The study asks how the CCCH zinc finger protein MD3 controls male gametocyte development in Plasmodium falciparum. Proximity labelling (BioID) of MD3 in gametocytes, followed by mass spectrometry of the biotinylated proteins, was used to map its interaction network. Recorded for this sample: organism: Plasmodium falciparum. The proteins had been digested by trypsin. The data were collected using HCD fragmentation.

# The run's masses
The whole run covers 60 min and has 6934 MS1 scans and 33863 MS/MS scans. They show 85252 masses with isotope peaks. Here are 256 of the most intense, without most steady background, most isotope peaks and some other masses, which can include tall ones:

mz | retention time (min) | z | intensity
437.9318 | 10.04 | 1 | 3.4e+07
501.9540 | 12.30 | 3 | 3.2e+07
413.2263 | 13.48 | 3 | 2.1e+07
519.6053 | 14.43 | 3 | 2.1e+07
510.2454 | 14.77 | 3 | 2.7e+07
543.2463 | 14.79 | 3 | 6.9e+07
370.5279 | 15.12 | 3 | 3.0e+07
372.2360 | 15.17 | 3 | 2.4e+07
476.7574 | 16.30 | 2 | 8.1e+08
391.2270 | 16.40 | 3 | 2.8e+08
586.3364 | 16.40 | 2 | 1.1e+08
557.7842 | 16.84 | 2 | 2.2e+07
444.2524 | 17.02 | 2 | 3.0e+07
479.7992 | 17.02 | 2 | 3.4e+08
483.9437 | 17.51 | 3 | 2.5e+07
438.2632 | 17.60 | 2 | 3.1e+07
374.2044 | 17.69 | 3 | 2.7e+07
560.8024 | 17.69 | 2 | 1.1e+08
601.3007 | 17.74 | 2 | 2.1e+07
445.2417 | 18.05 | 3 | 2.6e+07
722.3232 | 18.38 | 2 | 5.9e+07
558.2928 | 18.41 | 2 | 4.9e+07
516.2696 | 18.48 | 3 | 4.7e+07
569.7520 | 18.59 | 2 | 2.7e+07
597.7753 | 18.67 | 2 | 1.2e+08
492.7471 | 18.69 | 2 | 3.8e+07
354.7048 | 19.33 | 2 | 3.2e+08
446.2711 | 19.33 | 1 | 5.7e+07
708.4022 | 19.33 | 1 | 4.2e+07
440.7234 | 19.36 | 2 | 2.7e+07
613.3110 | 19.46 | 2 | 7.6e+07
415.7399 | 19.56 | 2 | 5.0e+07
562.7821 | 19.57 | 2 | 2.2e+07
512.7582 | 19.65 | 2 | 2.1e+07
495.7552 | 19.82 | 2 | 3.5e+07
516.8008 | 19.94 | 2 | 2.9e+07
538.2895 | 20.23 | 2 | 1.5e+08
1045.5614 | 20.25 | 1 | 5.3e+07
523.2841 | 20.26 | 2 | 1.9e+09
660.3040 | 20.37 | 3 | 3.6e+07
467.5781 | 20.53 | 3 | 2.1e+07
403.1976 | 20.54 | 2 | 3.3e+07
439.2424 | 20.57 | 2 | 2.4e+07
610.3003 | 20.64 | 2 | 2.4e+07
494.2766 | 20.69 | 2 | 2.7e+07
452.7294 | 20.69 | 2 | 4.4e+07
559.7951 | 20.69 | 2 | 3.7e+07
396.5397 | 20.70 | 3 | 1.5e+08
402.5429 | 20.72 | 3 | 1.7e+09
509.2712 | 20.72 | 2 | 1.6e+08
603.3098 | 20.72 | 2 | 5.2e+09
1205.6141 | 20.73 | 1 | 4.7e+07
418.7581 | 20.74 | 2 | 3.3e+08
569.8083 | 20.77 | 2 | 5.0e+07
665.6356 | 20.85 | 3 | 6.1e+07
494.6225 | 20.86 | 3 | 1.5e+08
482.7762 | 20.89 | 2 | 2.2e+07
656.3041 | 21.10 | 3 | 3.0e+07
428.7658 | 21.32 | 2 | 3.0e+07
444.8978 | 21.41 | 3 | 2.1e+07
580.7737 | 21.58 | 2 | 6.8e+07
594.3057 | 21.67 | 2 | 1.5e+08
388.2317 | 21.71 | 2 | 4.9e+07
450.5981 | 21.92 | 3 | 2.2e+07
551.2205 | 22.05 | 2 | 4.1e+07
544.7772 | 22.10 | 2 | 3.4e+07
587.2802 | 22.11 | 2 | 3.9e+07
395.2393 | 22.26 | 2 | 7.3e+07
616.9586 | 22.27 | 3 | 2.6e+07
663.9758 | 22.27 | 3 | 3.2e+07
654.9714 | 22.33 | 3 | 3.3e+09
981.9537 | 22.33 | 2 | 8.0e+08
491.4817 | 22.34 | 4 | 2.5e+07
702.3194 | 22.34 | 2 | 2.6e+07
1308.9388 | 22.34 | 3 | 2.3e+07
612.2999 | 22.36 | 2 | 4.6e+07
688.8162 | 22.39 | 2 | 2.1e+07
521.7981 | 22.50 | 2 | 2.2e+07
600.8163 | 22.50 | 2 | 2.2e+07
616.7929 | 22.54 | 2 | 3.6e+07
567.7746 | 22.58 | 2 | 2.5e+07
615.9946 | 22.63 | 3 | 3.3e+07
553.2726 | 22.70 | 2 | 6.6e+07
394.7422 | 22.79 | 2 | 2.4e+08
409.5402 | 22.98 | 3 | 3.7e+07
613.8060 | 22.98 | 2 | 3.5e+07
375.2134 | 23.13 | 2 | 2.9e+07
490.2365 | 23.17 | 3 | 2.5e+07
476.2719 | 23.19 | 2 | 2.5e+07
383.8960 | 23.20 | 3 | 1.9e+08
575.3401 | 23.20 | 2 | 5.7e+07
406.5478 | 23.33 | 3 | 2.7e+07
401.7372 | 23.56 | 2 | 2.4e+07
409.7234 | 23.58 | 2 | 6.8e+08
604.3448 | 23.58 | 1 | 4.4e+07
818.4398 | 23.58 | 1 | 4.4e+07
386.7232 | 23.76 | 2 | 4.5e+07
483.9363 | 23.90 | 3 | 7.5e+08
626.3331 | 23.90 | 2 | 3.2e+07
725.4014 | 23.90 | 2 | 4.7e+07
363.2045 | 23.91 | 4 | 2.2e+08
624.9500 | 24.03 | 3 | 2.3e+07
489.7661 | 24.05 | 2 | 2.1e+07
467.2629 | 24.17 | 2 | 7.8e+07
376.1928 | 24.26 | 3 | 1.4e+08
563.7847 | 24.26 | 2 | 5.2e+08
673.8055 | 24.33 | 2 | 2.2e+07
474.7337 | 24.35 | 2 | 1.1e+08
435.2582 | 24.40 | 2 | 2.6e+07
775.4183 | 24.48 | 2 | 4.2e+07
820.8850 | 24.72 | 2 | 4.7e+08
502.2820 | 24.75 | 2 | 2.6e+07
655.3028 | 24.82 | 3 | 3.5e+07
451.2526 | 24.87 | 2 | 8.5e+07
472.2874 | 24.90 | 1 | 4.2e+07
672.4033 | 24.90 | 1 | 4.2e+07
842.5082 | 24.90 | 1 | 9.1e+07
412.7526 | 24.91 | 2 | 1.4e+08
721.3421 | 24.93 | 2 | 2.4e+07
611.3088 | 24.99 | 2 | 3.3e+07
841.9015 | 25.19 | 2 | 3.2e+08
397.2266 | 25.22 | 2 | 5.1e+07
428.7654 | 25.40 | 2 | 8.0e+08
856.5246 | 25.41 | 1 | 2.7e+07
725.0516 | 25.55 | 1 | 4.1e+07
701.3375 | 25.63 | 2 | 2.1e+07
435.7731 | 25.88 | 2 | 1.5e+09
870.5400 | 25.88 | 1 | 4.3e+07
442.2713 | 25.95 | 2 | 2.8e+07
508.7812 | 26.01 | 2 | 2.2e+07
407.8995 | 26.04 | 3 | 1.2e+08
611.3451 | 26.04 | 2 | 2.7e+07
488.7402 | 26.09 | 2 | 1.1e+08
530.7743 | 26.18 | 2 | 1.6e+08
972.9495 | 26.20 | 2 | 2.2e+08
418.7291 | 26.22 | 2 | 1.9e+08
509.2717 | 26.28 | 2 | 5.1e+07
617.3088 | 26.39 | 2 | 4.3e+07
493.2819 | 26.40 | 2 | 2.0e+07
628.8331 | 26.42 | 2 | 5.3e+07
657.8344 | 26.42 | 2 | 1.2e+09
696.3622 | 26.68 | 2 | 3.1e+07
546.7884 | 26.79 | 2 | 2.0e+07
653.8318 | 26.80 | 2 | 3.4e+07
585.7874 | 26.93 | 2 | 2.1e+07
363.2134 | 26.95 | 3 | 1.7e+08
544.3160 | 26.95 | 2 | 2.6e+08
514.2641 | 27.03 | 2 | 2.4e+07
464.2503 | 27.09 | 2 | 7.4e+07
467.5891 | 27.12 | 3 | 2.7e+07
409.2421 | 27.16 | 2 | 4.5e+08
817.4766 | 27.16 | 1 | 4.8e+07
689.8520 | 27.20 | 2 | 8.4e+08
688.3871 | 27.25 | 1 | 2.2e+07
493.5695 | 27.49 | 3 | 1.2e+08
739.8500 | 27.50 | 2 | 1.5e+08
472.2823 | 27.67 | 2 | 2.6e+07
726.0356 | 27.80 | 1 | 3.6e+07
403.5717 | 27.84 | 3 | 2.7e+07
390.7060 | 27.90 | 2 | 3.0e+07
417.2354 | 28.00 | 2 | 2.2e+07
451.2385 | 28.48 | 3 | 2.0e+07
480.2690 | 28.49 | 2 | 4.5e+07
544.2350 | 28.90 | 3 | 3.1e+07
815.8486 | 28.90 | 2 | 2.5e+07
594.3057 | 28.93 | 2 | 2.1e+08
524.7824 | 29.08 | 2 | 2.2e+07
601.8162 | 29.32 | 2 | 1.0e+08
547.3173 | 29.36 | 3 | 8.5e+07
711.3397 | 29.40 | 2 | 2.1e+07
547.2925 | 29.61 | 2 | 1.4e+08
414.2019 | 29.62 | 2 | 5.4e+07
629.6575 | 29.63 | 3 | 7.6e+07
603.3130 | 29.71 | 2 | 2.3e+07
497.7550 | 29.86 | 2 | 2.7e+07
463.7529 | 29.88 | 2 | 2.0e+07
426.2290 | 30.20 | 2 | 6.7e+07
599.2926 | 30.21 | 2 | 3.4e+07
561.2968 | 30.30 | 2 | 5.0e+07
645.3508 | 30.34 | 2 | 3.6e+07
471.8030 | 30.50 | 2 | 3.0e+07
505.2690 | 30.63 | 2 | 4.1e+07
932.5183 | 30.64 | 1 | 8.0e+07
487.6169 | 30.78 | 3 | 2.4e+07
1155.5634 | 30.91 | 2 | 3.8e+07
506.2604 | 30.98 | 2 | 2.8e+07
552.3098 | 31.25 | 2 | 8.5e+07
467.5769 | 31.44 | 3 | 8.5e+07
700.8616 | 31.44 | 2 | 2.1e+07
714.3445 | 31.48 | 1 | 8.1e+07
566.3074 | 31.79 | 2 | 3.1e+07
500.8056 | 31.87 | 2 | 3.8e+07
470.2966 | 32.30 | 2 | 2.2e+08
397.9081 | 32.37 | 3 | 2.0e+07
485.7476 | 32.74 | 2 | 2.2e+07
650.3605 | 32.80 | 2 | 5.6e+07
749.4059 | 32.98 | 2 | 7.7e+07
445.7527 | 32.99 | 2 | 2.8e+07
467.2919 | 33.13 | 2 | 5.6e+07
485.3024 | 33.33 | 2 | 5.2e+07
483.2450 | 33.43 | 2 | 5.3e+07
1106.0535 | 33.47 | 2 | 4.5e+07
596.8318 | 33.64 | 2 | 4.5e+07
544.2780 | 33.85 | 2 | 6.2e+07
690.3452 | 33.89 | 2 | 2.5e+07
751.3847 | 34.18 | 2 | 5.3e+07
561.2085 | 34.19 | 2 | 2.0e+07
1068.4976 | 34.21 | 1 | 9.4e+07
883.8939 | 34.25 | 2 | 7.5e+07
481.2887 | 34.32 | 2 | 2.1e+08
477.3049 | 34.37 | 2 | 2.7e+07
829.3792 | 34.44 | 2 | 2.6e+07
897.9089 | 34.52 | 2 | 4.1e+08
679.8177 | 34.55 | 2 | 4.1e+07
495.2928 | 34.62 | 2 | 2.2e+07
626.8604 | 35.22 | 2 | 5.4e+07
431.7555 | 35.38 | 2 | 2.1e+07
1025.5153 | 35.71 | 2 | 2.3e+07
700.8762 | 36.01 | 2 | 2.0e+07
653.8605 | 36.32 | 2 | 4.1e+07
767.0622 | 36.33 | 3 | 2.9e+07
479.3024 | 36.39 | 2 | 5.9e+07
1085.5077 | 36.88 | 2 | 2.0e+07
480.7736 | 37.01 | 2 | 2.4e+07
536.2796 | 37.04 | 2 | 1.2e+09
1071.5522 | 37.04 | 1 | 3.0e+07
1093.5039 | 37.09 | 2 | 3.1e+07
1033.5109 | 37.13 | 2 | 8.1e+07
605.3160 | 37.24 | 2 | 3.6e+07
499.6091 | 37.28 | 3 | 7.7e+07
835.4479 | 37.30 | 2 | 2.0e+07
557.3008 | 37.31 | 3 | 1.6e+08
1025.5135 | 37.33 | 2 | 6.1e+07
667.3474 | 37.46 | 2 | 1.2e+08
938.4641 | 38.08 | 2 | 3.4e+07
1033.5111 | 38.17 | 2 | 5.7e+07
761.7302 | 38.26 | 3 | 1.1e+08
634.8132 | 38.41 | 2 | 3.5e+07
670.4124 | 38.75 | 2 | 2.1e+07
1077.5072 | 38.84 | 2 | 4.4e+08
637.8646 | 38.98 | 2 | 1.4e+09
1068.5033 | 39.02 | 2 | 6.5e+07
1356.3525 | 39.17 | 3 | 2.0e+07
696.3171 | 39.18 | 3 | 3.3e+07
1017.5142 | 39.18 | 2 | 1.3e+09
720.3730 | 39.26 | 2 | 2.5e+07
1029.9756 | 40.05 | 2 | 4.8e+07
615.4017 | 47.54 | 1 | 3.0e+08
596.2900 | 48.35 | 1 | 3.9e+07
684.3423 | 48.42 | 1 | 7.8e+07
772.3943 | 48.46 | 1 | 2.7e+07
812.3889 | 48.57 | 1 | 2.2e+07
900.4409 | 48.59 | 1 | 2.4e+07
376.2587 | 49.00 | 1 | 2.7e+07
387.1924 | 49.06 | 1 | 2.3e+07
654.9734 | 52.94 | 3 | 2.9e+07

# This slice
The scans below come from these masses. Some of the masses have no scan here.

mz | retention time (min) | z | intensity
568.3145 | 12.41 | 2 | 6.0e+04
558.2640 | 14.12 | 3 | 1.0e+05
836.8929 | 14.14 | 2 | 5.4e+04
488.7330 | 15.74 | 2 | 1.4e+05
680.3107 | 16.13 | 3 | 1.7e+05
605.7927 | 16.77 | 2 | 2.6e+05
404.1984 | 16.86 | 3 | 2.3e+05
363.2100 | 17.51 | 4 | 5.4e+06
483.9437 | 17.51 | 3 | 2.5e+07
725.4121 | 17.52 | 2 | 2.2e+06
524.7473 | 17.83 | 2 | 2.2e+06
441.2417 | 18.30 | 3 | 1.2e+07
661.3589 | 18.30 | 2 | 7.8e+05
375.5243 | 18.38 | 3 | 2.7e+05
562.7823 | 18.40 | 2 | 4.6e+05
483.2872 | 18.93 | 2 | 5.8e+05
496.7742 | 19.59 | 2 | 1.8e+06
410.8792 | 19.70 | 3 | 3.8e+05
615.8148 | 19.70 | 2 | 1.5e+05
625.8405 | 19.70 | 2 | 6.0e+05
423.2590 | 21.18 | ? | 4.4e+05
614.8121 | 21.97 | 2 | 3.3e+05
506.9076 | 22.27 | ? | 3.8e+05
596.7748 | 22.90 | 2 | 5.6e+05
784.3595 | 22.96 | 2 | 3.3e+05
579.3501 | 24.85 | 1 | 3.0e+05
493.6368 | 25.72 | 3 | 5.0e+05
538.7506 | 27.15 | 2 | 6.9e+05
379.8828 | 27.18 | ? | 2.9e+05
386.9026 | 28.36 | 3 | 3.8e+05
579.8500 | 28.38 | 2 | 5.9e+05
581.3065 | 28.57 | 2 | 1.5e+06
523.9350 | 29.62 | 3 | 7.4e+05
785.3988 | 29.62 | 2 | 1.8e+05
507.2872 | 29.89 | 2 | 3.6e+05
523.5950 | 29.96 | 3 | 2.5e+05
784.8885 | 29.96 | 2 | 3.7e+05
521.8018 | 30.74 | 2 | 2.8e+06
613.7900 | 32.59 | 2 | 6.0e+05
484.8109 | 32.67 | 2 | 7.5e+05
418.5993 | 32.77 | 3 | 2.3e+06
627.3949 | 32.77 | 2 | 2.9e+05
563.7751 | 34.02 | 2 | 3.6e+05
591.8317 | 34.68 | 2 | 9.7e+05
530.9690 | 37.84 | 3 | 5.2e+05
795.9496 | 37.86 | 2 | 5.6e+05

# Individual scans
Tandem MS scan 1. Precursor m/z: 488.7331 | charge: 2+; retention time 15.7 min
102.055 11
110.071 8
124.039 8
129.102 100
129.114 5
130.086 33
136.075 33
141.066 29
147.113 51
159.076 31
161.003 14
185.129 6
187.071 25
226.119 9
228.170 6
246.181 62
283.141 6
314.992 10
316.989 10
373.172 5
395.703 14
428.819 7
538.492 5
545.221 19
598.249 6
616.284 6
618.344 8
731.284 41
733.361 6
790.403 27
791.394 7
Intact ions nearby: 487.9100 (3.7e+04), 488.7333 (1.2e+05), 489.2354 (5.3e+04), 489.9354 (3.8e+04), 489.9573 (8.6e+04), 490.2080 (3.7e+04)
Proposed peptides: {"GEGDKEDVK": "99%"}
Ion assignments: 129.102: y1-H2O; 246.181: y2; 147.113: y1; 731.284: b7; 130.086: y1-NH3; 159.076: a2; 187.071: b2; 395.703: y7++; 102.055: immonium E; 618.344: y5; 598.249: b6-H2O; 228.170: y2-H2O; 373.172: int DKE

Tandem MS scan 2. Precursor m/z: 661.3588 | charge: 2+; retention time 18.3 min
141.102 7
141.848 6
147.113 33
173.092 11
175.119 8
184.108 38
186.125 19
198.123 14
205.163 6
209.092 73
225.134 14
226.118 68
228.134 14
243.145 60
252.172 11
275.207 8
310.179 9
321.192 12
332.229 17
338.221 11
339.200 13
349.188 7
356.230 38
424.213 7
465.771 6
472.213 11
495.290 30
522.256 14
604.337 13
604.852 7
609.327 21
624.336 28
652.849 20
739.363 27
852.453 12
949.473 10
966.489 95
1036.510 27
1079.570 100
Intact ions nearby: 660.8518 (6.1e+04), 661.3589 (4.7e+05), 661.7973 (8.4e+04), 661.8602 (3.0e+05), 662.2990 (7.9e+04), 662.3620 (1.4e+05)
Proposed peptides: {"NKINLDEYGKK": "99%"}
Ion assignments: 1079.570: y9; 966.489: y8; 226.118: b2-NH3; 243.145: b2; 356.230: b3; 147.113: y1; 495.290: y4; 624.336: y5; 739.363: y6; 652.849: precursor-NH3++; 186.125: int GK; 332.229: y3; 228.134: int IN; 225.134: b2-H2O; 339.200: b3-NH3; 604.337: y10++; 852.453: y7; 338.221: b3-H2O; 949.473: y8-NH3; 275.207: y2; 349.188: int YGK

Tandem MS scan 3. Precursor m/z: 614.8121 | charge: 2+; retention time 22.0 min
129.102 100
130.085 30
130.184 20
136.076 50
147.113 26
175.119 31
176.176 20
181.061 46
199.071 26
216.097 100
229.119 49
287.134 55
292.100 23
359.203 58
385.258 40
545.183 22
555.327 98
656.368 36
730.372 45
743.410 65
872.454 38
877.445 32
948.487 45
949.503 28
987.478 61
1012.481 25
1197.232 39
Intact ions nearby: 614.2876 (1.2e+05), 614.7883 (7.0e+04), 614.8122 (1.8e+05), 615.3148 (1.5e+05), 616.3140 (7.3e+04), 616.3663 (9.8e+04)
Proposed peptides: {"GALDESTPVPSR": "99%"}
Ion assignments: 555.327: y5; 743.410: y7; 987.478: y9; 359.203: y3; 872.454: y8; 656.368: y6; 175.119: y1

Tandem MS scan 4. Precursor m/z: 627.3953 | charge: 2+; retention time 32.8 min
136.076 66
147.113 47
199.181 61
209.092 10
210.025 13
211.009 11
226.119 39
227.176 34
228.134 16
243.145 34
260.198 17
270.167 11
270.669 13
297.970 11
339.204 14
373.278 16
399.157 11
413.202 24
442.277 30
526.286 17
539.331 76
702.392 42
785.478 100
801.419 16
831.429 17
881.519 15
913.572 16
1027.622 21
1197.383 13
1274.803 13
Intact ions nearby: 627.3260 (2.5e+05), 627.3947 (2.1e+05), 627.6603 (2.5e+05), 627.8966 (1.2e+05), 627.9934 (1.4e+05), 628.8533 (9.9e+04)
Proposed peptides: {"LLNKPSLDLLK": "99%"}
Ion assignments: 785.478: y7; 199.181: a2; 147.113: y1; 227.176: b2; 413.202: int PSLD; 1027.622: y9; 526.286: int PSLDL; 260.198: y2; 913.572: y8; 373.278: y3; 881.519: b8
Probably co-isolated: KPM[Oxidation]VVETFTEYPPLGR, 3+, precursor 627.33. Ions: 442.277: y4; 539.331: y5; 702.392: y6; 801.419: b7

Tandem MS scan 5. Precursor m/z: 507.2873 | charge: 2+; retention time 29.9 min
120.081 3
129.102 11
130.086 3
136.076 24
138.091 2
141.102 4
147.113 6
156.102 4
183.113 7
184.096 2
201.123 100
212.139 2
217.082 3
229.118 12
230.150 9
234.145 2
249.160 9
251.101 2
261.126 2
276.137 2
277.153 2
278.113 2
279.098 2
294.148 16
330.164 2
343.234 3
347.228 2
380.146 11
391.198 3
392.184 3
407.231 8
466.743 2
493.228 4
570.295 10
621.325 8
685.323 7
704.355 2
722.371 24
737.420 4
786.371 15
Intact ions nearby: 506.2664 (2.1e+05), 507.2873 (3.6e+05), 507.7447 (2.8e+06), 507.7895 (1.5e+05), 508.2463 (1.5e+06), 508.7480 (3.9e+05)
Proposed peptides: {"YINYILSK": "98%"}
Ion assignments: 136.076: immonium Y; 129.102: y1-H2O; 249.160: a2; 147.113: y1; 737.420: y6; 130.086: y1-NH3; 391.198: b3; 277.153: b2; 234.145: y2; 347.228: y3

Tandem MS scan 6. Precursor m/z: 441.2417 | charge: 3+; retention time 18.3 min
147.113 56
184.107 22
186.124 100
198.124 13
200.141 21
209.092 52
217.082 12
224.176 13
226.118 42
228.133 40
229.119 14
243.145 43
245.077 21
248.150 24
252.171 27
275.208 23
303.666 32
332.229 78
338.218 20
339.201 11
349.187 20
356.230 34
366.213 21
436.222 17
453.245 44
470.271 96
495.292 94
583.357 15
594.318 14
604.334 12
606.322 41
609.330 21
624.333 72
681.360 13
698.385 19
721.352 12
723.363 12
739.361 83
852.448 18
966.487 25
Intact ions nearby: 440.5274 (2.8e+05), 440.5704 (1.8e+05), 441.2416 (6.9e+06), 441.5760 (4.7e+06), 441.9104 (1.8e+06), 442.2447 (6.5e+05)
Same neutral mass as scan 2, at another charge and at about the same time. Recurring here: that scan's y2, y3, y4, y5, y6, y7, y8 and y10++.
Proposed peptides: {"NKINLDEYGKK": "99%"}
Ion assignments: 186.124: int GK; 470.271: b4; 495.292: y4; 739.361: y6; 332.229: y3; 624.333: y5; 147.113: y1; 453.245: b4-NH3; 243.145: b2; 226.118: b2-NH3; 606.322: y5-H2O; 228.133: int IN; 356.230: b3; 303.666: y5-H2O++; 966.487: y8; 248.150: y4++; 275.208: y2; 200.141: int IN-CO; 245.077: int DE; 349.187: int YGK; 338.218: b3-H2O; 698.385: b6; 852.448: y7; 583.357: b5; 229.119: int LD; 681.360: b6-NH3; 217.082: int DE-CO; 721.352: y6-H2O; 604.334: y10++; 339.201: b3-NH3

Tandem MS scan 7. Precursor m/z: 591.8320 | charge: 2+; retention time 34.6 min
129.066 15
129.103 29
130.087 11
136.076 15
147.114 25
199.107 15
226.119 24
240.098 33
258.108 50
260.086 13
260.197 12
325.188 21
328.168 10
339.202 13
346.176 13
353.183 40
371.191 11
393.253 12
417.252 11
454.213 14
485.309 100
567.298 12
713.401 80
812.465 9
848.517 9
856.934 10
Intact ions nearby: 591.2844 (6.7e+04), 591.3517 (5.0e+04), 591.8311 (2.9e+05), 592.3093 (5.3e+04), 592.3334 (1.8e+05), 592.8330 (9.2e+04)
Proposed peptides: {"EQLVPMPQLK": "99%"}
Ion assignments: 485.309: y4; 713.401: y6; 258.108: b2; 353.183: b3-H2O; 240.098: b2-H2O; 129.103: y1-H2O; 147.114: y1; 226.119: int PQ; 454.213: int PMPQ; 339.202: int PQL; 567.298: int PMPQL; 260.197: y2; 371.191: b3; 130.087: y1-NH3; 328.168: int VPM; 812.465: y7

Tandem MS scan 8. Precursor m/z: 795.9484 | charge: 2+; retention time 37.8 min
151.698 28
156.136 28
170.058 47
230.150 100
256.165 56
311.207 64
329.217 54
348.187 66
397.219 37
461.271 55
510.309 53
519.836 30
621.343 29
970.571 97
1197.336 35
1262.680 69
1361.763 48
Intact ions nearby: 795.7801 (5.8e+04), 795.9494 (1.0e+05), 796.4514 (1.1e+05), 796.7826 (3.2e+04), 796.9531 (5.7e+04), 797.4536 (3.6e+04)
Proposed peptides: {"TKVYEPLWLIGSGK": "90%"}
Ion assignments: 230.150: b2; 970.571: y9; 1262.680: y11; 348.187: y4; 311.207: b3-H2O; 461.271: y5; 329.217: b3; 510.309: int PLWL

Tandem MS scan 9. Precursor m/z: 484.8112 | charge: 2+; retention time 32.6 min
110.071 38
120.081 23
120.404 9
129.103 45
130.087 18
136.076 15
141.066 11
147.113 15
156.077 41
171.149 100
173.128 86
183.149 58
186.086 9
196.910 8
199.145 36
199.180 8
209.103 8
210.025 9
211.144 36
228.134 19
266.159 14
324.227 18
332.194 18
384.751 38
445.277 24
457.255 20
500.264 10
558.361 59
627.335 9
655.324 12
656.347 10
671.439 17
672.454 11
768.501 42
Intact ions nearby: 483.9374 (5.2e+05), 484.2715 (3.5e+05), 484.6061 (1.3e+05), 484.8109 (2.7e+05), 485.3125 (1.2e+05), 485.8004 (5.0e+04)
Proposed peptides: {"SIPIIIGQK": "98%"}
Ion assignments: 173.128: a2; 558.361: y5; 129.103: y1-H2O; 768.501: y7; 384.751: y7++; 445.277: y4; 130.087: y1-NH3; 332.194: y3; 324.227: int IPI; 671.439: y6; 147.113: y1

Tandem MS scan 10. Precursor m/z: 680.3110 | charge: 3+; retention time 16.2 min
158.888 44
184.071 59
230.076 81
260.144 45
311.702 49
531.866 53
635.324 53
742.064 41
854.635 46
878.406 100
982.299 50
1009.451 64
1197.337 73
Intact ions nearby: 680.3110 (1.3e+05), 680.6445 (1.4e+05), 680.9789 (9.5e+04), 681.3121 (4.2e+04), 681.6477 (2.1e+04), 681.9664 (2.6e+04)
Proposed peptides: {"NDELNKNTTMDQNDMKK": "90%"}
Ion assignments: 878.406: y7; 230.076: b2; 1009.451: y8; 635.324: y5

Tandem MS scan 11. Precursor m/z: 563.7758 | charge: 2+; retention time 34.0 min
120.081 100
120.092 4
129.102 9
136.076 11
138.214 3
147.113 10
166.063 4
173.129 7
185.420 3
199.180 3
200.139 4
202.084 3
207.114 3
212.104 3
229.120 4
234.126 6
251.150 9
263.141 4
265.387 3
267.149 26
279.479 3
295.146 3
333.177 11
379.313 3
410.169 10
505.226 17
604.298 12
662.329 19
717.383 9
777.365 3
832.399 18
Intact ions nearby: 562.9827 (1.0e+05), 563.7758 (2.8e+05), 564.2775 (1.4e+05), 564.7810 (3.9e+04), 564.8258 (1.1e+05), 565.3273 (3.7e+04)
Proposed peptides: {"FFDLVGDGEK": "99%"}
Ion assignments: 120.081: immonium F; 267.149: a2; 832.399: y8; 505.226: y5; 604.298: y6; 333.177: y3; 410.169: b3; 147.113: y1; 129.102: y1-H2O; 717.383: y7; 229.120: int DL; 295.146: b2

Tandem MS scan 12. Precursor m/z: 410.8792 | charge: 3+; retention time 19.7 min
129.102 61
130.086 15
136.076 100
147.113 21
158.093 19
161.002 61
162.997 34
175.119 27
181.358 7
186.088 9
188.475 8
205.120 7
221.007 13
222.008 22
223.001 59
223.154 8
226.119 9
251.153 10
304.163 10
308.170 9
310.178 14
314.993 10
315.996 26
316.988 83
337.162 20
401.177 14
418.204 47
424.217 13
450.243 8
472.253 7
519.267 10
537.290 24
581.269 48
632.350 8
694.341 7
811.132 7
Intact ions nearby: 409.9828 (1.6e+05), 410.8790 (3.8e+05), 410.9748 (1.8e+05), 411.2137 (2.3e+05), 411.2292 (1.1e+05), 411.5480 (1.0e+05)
Proposed peptides: {"AQHISIYNER": "99%"}
Ion assignments: 136.076: immonium Y; 581.269: y4; 418.204: y3; 175.119: y1; 337.162: b3; 158.093: y1-NH3; 401.177: y3-NH3; 304.163: y2; 519.267: b5-H2O; 632.350: b6-H2O; 450.243: b4; 694.341: y5

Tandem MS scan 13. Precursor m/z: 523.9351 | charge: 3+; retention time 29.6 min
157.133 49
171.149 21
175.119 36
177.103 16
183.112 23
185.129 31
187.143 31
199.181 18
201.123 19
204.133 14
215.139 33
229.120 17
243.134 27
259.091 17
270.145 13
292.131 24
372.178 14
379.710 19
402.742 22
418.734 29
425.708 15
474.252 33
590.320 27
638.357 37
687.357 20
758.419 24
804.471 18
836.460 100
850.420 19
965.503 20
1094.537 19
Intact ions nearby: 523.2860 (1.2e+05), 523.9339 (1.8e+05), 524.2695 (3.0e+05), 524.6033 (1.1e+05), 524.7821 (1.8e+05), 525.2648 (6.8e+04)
Proposed peptides: {"SGFALEEPTTFSKR": "90%"}
Ion assignments: 836.460: y7; 638.357: y5; 175.119: y1; 474.252: y8-H2O++; 418.734: y7++; 292.131: b3; 965.503: y8; 1094.537: y9; 372.178: int LEE

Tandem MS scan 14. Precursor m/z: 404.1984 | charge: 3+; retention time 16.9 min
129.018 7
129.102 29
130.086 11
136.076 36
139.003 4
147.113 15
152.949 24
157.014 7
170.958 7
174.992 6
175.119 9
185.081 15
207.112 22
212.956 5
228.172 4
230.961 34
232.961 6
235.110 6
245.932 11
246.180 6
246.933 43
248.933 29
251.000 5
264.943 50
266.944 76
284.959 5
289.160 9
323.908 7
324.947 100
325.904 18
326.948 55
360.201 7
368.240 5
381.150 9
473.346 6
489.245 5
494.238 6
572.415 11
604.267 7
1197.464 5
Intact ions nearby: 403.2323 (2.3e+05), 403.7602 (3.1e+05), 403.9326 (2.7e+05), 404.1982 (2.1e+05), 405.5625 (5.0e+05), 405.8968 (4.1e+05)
Proposed peptides: {"NEHIIDEANR": "90%"}
Ion assignments: 175.119: y1; 289.160: y2; 381.150: b3; 604.267: y5; 360.201: y3; 494.238: b4; 489.245: y4

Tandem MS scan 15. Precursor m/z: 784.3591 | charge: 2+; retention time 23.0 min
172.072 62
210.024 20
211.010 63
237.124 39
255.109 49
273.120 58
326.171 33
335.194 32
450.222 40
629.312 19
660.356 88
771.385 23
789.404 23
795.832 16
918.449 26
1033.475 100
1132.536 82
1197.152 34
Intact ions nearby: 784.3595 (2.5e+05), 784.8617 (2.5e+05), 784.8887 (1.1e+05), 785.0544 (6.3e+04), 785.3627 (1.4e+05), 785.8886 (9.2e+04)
Proposed peptides: {"GNTYVDEEPIDSTK": "99%"}
Ion assignments: 1033.475: y9; 660.356: y6; 1132.536: y10; 172.072: b2; 273.120: b3; 255.109: b3-H2O; 450.222: y4; 326.171: int PID; 335.194: y3; 918.449: y8; 789.404: y7; 771.385: y7-H2O

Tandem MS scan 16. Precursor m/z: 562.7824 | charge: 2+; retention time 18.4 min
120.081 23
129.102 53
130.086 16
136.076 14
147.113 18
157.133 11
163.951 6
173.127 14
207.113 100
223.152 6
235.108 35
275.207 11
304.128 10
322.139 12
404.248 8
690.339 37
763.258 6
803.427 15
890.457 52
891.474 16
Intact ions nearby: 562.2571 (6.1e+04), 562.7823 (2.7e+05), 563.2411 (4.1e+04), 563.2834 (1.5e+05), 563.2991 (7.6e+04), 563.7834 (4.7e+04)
Proposed peptides: {"SFSINGDEKK": "99%"}
Ion assignments: 207.113: a2; 129.102: y1-H2O; 890.457: y8; 690.339: y6; 235.108: b2; 120.081: immonium F; 147.113: y1; 130.086: y1-NH3; 803.427: y7; 322.139: b3; 275.207: y2; 304.128: b3-H2O; 404.248: y3

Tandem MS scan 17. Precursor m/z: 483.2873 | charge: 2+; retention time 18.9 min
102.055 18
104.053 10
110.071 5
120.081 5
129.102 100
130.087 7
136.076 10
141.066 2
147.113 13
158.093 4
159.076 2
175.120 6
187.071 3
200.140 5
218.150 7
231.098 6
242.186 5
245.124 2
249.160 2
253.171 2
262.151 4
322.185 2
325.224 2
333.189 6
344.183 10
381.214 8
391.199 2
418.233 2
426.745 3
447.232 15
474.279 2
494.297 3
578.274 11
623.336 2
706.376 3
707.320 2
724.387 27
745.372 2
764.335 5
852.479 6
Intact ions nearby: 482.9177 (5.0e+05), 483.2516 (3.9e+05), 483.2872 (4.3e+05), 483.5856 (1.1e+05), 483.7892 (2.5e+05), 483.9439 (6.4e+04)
Proposed peptides: {"LKTELYAK": "99%"}
Ion assignments: 129.102: y1-H2O; 724.387: y6; 102.055: immonium E; 147.113: y1; 344.183: int TEL; 136.076: immonium Y; 381.214: y3; 218.150: y2; 130.087: y1-NH3; 852.479: y7; 200.140: y2-H2O; 242.186: b2; 706.376: y6-H2O; 494.297: y4; 426.745: y7++; 418.233: y7-NH3++; 474.279: precursor-H2O++; 623.336: y5; 325.224: b3-H2O

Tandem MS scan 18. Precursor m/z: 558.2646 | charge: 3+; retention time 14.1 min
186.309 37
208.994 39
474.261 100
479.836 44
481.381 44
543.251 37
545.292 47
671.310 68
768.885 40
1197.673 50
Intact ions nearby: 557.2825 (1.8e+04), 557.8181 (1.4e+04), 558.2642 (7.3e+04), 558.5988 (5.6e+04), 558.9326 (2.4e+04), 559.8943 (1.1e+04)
Proposed peptides: {"KGQNDAGVNDEAPTEK": "90%"}
Ion assignments: 474.261: y4; 671.310: b7; 545.292: y5; 543.251: b5

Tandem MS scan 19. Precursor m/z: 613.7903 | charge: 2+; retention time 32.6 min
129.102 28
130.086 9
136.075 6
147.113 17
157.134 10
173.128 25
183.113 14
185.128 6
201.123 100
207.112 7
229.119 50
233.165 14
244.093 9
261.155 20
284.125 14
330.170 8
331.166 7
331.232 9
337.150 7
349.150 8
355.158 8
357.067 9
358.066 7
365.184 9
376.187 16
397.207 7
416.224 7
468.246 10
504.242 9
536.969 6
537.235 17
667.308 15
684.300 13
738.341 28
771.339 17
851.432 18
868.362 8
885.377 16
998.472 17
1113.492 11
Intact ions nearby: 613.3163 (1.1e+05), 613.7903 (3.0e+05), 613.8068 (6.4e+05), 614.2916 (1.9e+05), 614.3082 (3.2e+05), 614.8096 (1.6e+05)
Proposed peptides: {"LDLNSFGDSMK": "99%"}
Ion assignments: 201.123: a2; 229.119: b2; 129.102: y1-H2O; 998.472: y9; 537.235: y5; 771.339: y7; 147.113: y1; 885.377: y8; 684.300: y6; 1113.492: y10; 365.184: y3; 130.086: y1-NH3; 349.150: int NSF; 868.362: y8-NH3

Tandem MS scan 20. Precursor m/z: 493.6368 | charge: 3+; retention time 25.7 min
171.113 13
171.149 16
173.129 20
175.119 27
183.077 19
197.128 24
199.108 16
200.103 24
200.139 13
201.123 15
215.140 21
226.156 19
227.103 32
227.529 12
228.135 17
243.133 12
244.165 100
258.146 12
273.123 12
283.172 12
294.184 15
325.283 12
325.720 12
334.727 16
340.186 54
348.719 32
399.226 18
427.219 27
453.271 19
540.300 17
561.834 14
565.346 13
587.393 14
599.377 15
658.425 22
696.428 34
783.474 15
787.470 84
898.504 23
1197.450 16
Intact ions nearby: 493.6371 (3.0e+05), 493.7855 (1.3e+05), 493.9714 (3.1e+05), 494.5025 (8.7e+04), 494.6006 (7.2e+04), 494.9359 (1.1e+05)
Proposed peptides: {"KKQPTISPELIPK": "90%"}
Ion assignments: 244.165: y2; 340.186: int PEL; 696.428: b6; 348.719: b6++; 427.219: int ISPE; 226.156: y2-H2O; 453.271: int PELI; 399.226: int PTIS; 783.474: b7; 599.377: y5; 561.834: b10++; 565.346: b5-H2O; 283.172: b5-H2O++

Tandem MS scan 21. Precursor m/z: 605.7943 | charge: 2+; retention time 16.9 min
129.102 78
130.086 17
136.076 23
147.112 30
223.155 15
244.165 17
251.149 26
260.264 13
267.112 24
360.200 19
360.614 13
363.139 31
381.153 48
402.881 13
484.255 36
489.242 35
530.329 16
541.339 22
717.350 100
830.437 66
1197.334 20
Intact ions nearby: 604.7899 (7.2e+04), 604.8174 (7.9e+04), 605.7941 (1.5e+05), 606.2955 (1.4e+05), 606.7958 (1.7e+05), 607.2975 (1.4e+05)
The same neutral mass as scan 14, at another charge and at about the same time. Shared peaks include scan 14's b3, y3 and y4.
Proposed peptides: {"NEHIIDEANR": "99%"}
Ion assignments: 717.350: y6; 830.437: y7; 381.153: b3; 484.255: y8++; 489.242: y4; 363.139: b3-H2O; 251.149: int HI; 360.200: y3; 223.155: int HI-CO

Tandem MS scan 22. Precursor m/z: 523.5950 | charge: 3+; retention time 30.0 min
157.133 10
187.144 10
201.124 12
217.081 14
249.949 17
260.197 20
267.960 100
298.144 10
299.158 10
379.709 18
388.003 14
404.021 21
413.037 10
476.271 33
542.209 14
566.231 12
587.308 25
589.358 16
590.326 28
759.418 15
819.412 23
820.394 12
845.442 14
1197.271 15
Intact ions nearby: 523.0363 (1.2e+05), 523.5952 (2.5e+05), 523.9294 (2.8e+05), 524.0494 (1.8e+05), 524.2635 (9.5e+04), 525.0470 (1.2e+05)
Proposed peptides: {"TKDELYDDISEIK": "90%"}
Ion assignments: 476.271: y4; 587.308: b5; 819.412: y7; 260.197: y2; 589.358: y5

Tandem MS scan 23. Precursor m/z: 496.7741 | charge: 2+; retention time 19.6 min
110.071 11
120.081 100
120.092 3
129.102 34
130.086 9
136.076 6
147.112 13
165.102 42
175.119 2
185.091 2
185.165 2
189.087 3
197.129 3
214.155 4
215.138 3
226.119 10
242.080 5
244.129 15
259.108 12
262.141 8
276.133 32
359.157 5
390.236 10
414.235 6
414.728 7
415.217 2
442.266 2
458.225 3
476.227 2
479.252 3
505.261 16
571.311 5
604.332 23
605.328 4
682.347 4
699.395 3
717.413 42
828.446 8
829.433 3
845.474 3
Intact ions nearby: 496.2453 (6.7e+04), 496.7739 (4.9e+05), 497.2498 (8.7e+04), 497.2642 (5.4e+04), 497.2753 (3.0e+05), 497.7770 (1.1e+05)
Proposed peptides: {"FQIVDKDK": "99%"}
Ion assignments: 120.081: immonium F; 717.413: y6; 129.102: y1-H2O; 276.133: b2; 604.332: y5; 505.261: y4; 244.129: y2-H2O; 147.112: y1; 259.108: b2-NH3; 390.236: y3; 130.086: y1-NH3; 262.141: y2; 828.446: y7-NH3; 414.728: y7-NH3++; 414.235: y7-H2O++; 359.157: int DKD; 458.225: int VDKD; 699.395: y6-H2O; 845.474: y7

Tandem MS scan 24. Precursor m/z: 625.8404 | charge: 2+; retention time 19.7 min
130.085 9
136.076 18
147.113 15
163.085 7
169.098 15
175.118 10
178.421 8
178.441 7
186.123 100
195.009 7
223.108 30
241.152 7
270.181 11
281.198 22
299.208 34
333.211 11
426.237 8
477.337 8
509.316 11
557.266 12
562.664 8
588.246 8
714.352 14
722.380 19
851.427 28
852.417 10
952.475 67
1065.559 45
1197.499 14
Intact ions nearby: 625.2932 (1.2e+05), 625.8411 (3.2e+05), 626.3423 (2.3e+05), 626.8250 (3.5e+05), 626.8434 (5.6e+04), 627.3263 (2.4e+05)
Proposed peptides: {"GKITEFNQSVK": "99%"}
Ion assignments: 186.123: b2; 952.475: y8; 1065.559: y9; 299.208: b3; 851.427: y7; 281.198: b3-H2O; 722.380: y6; 169.098: b2-NH3; 147.113: y1; 333.211: y3; 130.085: y1-NH3

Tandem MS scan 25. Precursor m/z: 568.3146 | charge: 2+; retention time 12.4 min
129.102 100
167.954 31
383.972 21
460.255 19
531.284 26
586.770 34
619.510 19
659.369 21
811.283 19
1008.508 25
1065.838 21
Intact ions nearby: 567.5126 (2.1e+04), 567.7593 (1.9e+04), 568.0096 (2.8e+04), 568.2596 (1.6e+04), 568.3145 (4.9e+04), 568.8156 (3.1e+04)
Proposed peptides: {"KSFNKAPTSR": "60%"}
Ion assignments: 531.284: y5; 460.255: y4

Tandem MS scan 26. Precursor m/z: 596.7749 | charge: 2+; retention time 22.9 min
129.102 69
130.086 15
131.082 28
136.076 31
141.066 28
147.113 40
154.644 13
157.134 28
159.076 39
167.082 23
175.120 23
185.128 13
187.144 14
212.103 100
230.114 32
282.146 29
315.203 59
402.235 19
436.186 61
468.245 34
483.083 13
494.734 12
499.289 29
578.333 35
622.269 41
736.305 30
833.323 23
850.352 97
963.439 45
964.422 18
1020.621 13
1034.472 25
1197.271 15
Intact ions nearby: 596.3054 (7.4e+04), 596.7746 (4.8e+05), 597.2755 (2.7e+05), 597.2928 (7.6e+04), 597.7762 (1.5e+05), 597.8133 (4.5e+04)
Proposed peptides: {"ASALNNWC[Carbamidomethyl]EK": "99%"}
Ion assignments: 212.103: b3-H2O; 850.352: y6; 129.102: y1-H2O; 436.186: y3; 963.439: y7; 622.269: y4; 147.113: y1; 159.076: b2; 230.114: b3; 736.305: y5; 141.066: b2-H2O; 157.134: int AL-CO; 131.082: a2; 1034.472: y8; 833.323: y6-NH3; 130.086: y1-NH3; 185.128: int AL

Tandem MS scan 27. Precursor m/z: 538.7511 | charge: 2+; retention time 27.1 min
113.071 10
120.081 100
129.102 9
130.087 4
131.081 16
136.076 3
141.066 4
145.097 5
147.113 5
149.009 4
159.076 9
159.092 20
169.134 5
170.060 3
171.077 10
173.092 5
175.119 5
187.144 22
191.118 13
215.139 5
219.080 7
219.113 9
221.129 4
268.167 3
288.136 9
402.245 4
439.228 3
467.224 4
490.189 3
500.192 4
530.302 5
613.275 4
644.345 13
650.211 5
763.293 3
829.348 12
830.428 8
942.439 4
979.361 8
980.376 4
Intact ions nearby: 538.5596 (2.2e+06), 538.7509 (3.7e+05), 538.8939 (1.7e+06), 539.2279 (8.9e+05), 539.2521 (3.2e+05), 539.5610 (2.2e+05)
Proposed peptides: {"DMWNQINR": "99%"}
Ion assignments: 159.092: immonium W; 644.345: y5; 830.428: y6; 219.080: a2; 175.119: y1; 530.302: y4; 402.245: y3

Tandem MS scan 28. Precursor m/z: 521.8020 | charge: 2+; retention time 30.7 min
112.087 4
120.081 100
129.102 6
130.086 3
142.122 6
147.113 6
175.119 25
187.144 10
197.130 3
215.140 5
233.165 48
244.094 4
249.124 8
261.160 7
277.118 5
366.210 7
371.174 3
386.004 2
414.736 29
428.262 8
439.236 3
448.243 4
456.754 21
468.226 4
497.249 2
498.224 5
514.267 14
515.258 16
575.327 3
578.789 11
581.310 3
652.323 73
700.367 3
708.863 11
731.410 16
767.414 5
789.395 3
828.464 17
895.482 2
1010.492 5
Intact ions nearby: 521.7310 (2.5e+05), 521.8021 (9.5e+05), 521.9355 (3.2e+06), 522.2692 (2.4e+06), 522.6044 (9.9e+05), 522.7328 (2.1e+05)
Proposed peptides: {"LTPPLC[Carbamidomethyl]ITK": "90%"}
Ion assignments: 414.736: y7++; 828.464: y7; 731.410: y6; 187.144: a2; 366.210: y6++; 129.102: y1-H2O; 147.113: y1; 215.140: b2; 468.226: int PPLC[Carbamidomethyl]; 130.086: y1-NH3; 371.174: int PLC[Carbamidomethyl]; 197.130: b2-H2O; 581.310: int PPLC[Carbamidomethyl]I

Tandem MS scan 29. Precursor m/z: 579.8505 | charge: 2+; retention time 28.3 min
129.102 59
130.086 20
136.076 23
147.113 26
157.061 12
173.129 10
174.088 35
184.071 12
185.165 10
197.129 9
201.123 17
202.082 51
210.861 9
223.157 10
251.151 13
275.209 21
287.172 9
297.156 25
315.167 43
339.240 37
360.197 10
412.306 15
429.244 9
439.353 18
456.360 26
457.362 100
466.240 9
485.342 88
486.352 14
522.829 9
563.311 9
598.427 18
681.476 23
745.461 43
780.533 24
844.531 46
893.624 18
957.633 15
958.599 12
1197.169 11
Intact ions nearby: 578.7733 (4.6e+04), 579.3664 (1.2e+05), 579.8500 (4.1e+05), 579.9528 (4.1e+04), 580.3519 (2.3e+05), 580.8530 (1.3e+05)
Proposed peptides: {"NSLVM[Oxidation]IPLKK": "99%"}
Ion assignments: 485.342: y4; 129.102: y1-H2O; 202.082: b2; 844.531: y7; 315.167: b3; 745.461: y6; 339.240: int PLK; 174.088: a2; 147.113: y1; 297.156: b3-H2O; 780.533: y7-CH4SO; 275.209: y2; 130.086: y1-NH3; 598.427: y5; 893.624: y8-CH4SO; 201.123: int SL; 957.633: y8; 184.071: b2-H2O; 360.197: int LVM[Oxidation]; 173.129: int SL-CO; 522.829: y9++; 287.172: a3

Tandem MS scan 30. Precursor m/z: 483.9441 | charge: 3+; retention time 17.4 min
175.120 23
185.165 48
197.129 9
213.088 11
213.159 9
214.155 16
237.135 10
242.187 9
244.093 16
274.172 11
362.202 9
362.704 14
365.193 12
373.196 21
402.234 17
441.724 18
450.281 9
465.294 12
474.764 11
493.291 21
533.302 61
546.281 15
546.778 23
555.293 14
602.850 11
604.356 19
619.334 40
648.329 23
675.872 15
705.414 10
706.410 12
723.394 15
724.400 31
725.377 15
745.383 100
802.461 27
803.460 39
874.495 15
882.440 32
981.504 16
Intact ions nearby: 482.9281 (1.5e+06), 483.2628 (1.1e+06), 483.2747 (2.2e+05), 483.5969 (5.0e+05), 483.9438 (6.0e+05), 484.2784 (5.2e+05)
Proposed peptides: {"VLKQVHPDTGISR": "99%"}
Ion assignments: 745.383: y7; 533.302: y5; 185.165: a2; 619.334: y11++; 882.440: y8; 546.778: y10-NH3++; 648.329: y6; 175.120: y1; 373.196: y7++; 441.724: y8++; 981.504: y9; 546.281: y10-H2O++; 675.872: y12++; 365.193: int QVH; 213.088: int PD; 237.135: int VH; 242.187: int LK; 213.159: b2

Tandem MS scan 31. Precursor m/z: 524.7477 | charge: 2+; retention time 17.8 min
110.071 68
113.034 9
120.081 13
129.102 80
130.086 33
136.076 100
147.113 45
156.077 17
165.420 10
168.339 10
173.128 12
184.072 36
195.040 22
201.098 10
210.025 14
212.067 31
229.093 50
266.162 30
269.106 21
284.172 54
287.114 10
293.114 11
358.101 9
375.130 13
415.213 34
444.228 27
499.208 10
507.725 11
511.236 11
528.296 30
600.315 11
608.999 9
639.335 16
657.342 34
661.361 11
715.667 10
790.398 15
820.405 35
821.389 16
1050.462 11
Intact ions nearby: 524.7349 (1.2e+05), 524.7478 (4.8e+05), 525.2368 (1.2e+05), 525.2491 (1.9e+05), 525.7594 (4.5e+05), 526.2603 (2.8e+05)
Proposed peptides: {"NNYEIMHK": "99%"}
Ion assignments: 136.076: immonium Y; 129.102: y1-H2O; 110.071: immonium H; 284.172: y2; 229.093: b2; 147.113: y1; 820.405: y6; 657.342: y5; 415.213: y3; 130.086: y1-NH3; 212.067: b2-NH3; 266.162: y2-H2O; 528.296: y4; 269.106: int MH; 375.130: b3-NH3; 511.236: int EIMH; 293.114: int YE; 201.098: a2

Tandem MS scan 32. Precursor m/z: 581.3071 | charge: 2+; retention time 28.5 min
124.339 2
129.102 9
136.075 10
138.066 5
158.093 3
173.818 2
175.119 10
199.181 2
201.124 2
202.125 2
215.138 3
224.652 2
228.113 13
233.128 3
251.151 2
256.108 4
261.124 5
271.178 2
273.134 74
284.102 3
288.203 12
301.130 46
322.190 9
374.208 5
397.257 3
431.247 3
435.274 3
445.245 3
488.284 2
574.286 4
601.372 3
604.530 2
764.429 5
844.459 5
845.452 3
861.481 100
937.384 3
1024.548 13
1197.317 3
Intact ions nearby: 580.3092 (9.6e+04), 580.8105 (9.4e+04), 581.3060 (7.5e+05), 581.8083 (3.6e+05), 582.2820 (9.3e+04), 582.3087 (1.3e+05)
Proposed peptides: {"HYPYLAELR": "99%"}
Ion assignments: 861.481: y7; 273.134: a2; 301.130: b2; 1024.548: y8; 288.203: y2; 175.119: y1; 136.075: immonium Y; 844.459: y7-NH3; 261.124: int YP; 764.429: y6; 374.208: y6-NH3++; 574.286: int PYLAE; 233.128: int YP-CO; 601.372: y5; 431.247: y7++; 445.245: int PYLA; 158.093: y1-NH3; 488.284: y4; 271.178: y2-NH3

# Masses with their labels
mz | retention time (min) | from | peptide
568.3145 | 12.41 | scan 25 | KSFNKAPTSR (uncertain)
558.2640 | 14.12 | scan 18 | KGQNDAGVNDEAPTEK
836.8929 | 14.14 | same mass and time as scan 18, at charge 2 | KGQNDAGVNDEAPTEK
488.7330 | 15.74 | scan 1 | GEGDKEDVK
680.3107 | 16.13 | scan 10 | NDELNKNTTMDQNDMKK
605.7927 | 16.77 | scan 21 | NEHIIDEANR
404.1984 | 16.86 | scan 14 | NEHIIDEANR
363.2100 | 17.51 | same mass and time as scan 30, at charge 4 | VLKQVHPDTGISR
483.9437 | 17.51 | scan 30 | VLKQVHPDTGISR
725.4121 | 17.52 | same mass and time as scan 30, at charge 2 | VLKQVHPDTGISR
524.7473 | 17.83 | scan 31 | NNYEIMHK
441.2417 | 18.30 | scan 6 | NKINLDEYGKK
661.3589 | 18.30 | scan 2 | NKINLDEYGKK
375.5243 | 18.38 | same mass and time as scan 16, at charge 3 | SFSINGDEKK
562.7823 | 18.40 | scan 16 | SFSINGDEKK
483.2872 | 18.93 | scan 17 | LKTELYAK
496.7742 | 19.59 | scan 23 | FQIVDKDK
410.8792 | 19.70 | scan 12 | AQHISIYNER
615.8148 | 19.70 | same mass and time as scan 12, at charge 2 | AQHISIYNER
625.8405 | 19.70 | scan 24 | GKITEFNQSVK
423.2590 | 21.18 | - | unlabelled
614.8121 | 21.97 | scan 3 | GALDESTPVPSR
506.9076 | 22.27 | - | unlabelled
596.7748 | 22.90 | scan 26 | ASALNNWC[Carbamidomethyl]EK
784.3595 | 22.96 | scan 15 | GNTYVDEEPIDSTK
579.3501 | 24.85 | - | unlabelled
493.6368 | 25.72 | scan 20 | KKQPTISPELIPK
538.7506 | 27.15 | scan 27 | DMWNQINR
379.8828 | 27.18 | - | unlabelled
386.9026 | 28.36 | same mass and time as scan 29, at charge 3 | NSLVM[Oxidation]IPLKK
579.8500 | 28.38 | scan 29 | NSLVM[Oxidation]IPLKK
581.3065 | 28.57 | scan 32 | HYPYLAELR
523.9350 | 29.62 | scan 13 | SGFALEEPTTFSKR
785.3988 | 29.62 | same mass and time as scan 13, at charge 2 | SGFALEEPTTFSKR
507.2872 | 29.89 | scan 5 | YINYILSK
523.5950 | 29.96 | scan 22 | TKDELYDDISEIK
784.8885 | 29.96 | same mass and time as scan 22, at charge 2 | TKDELYDDISEIK
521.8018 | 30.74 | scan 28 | LTPPLC[Carbamidomethyl]ITK
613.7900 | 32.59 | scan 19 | LDLNSFGDSMK
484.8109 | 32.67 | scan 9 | SIPIIIGQK
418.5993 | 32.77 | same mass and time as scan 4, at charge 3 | LLNKPSLDLLK
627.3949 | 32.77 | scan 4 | LLNKPSLDLLK
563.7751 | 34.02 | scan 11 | FFDLVGDGEK
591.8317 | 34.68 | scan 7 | EQLVPMPQLK
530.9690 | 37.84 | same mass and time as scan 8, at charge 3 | TKVYEPLWLIGSGK
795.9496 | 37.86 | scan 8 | TKVYEPLWLIGSGK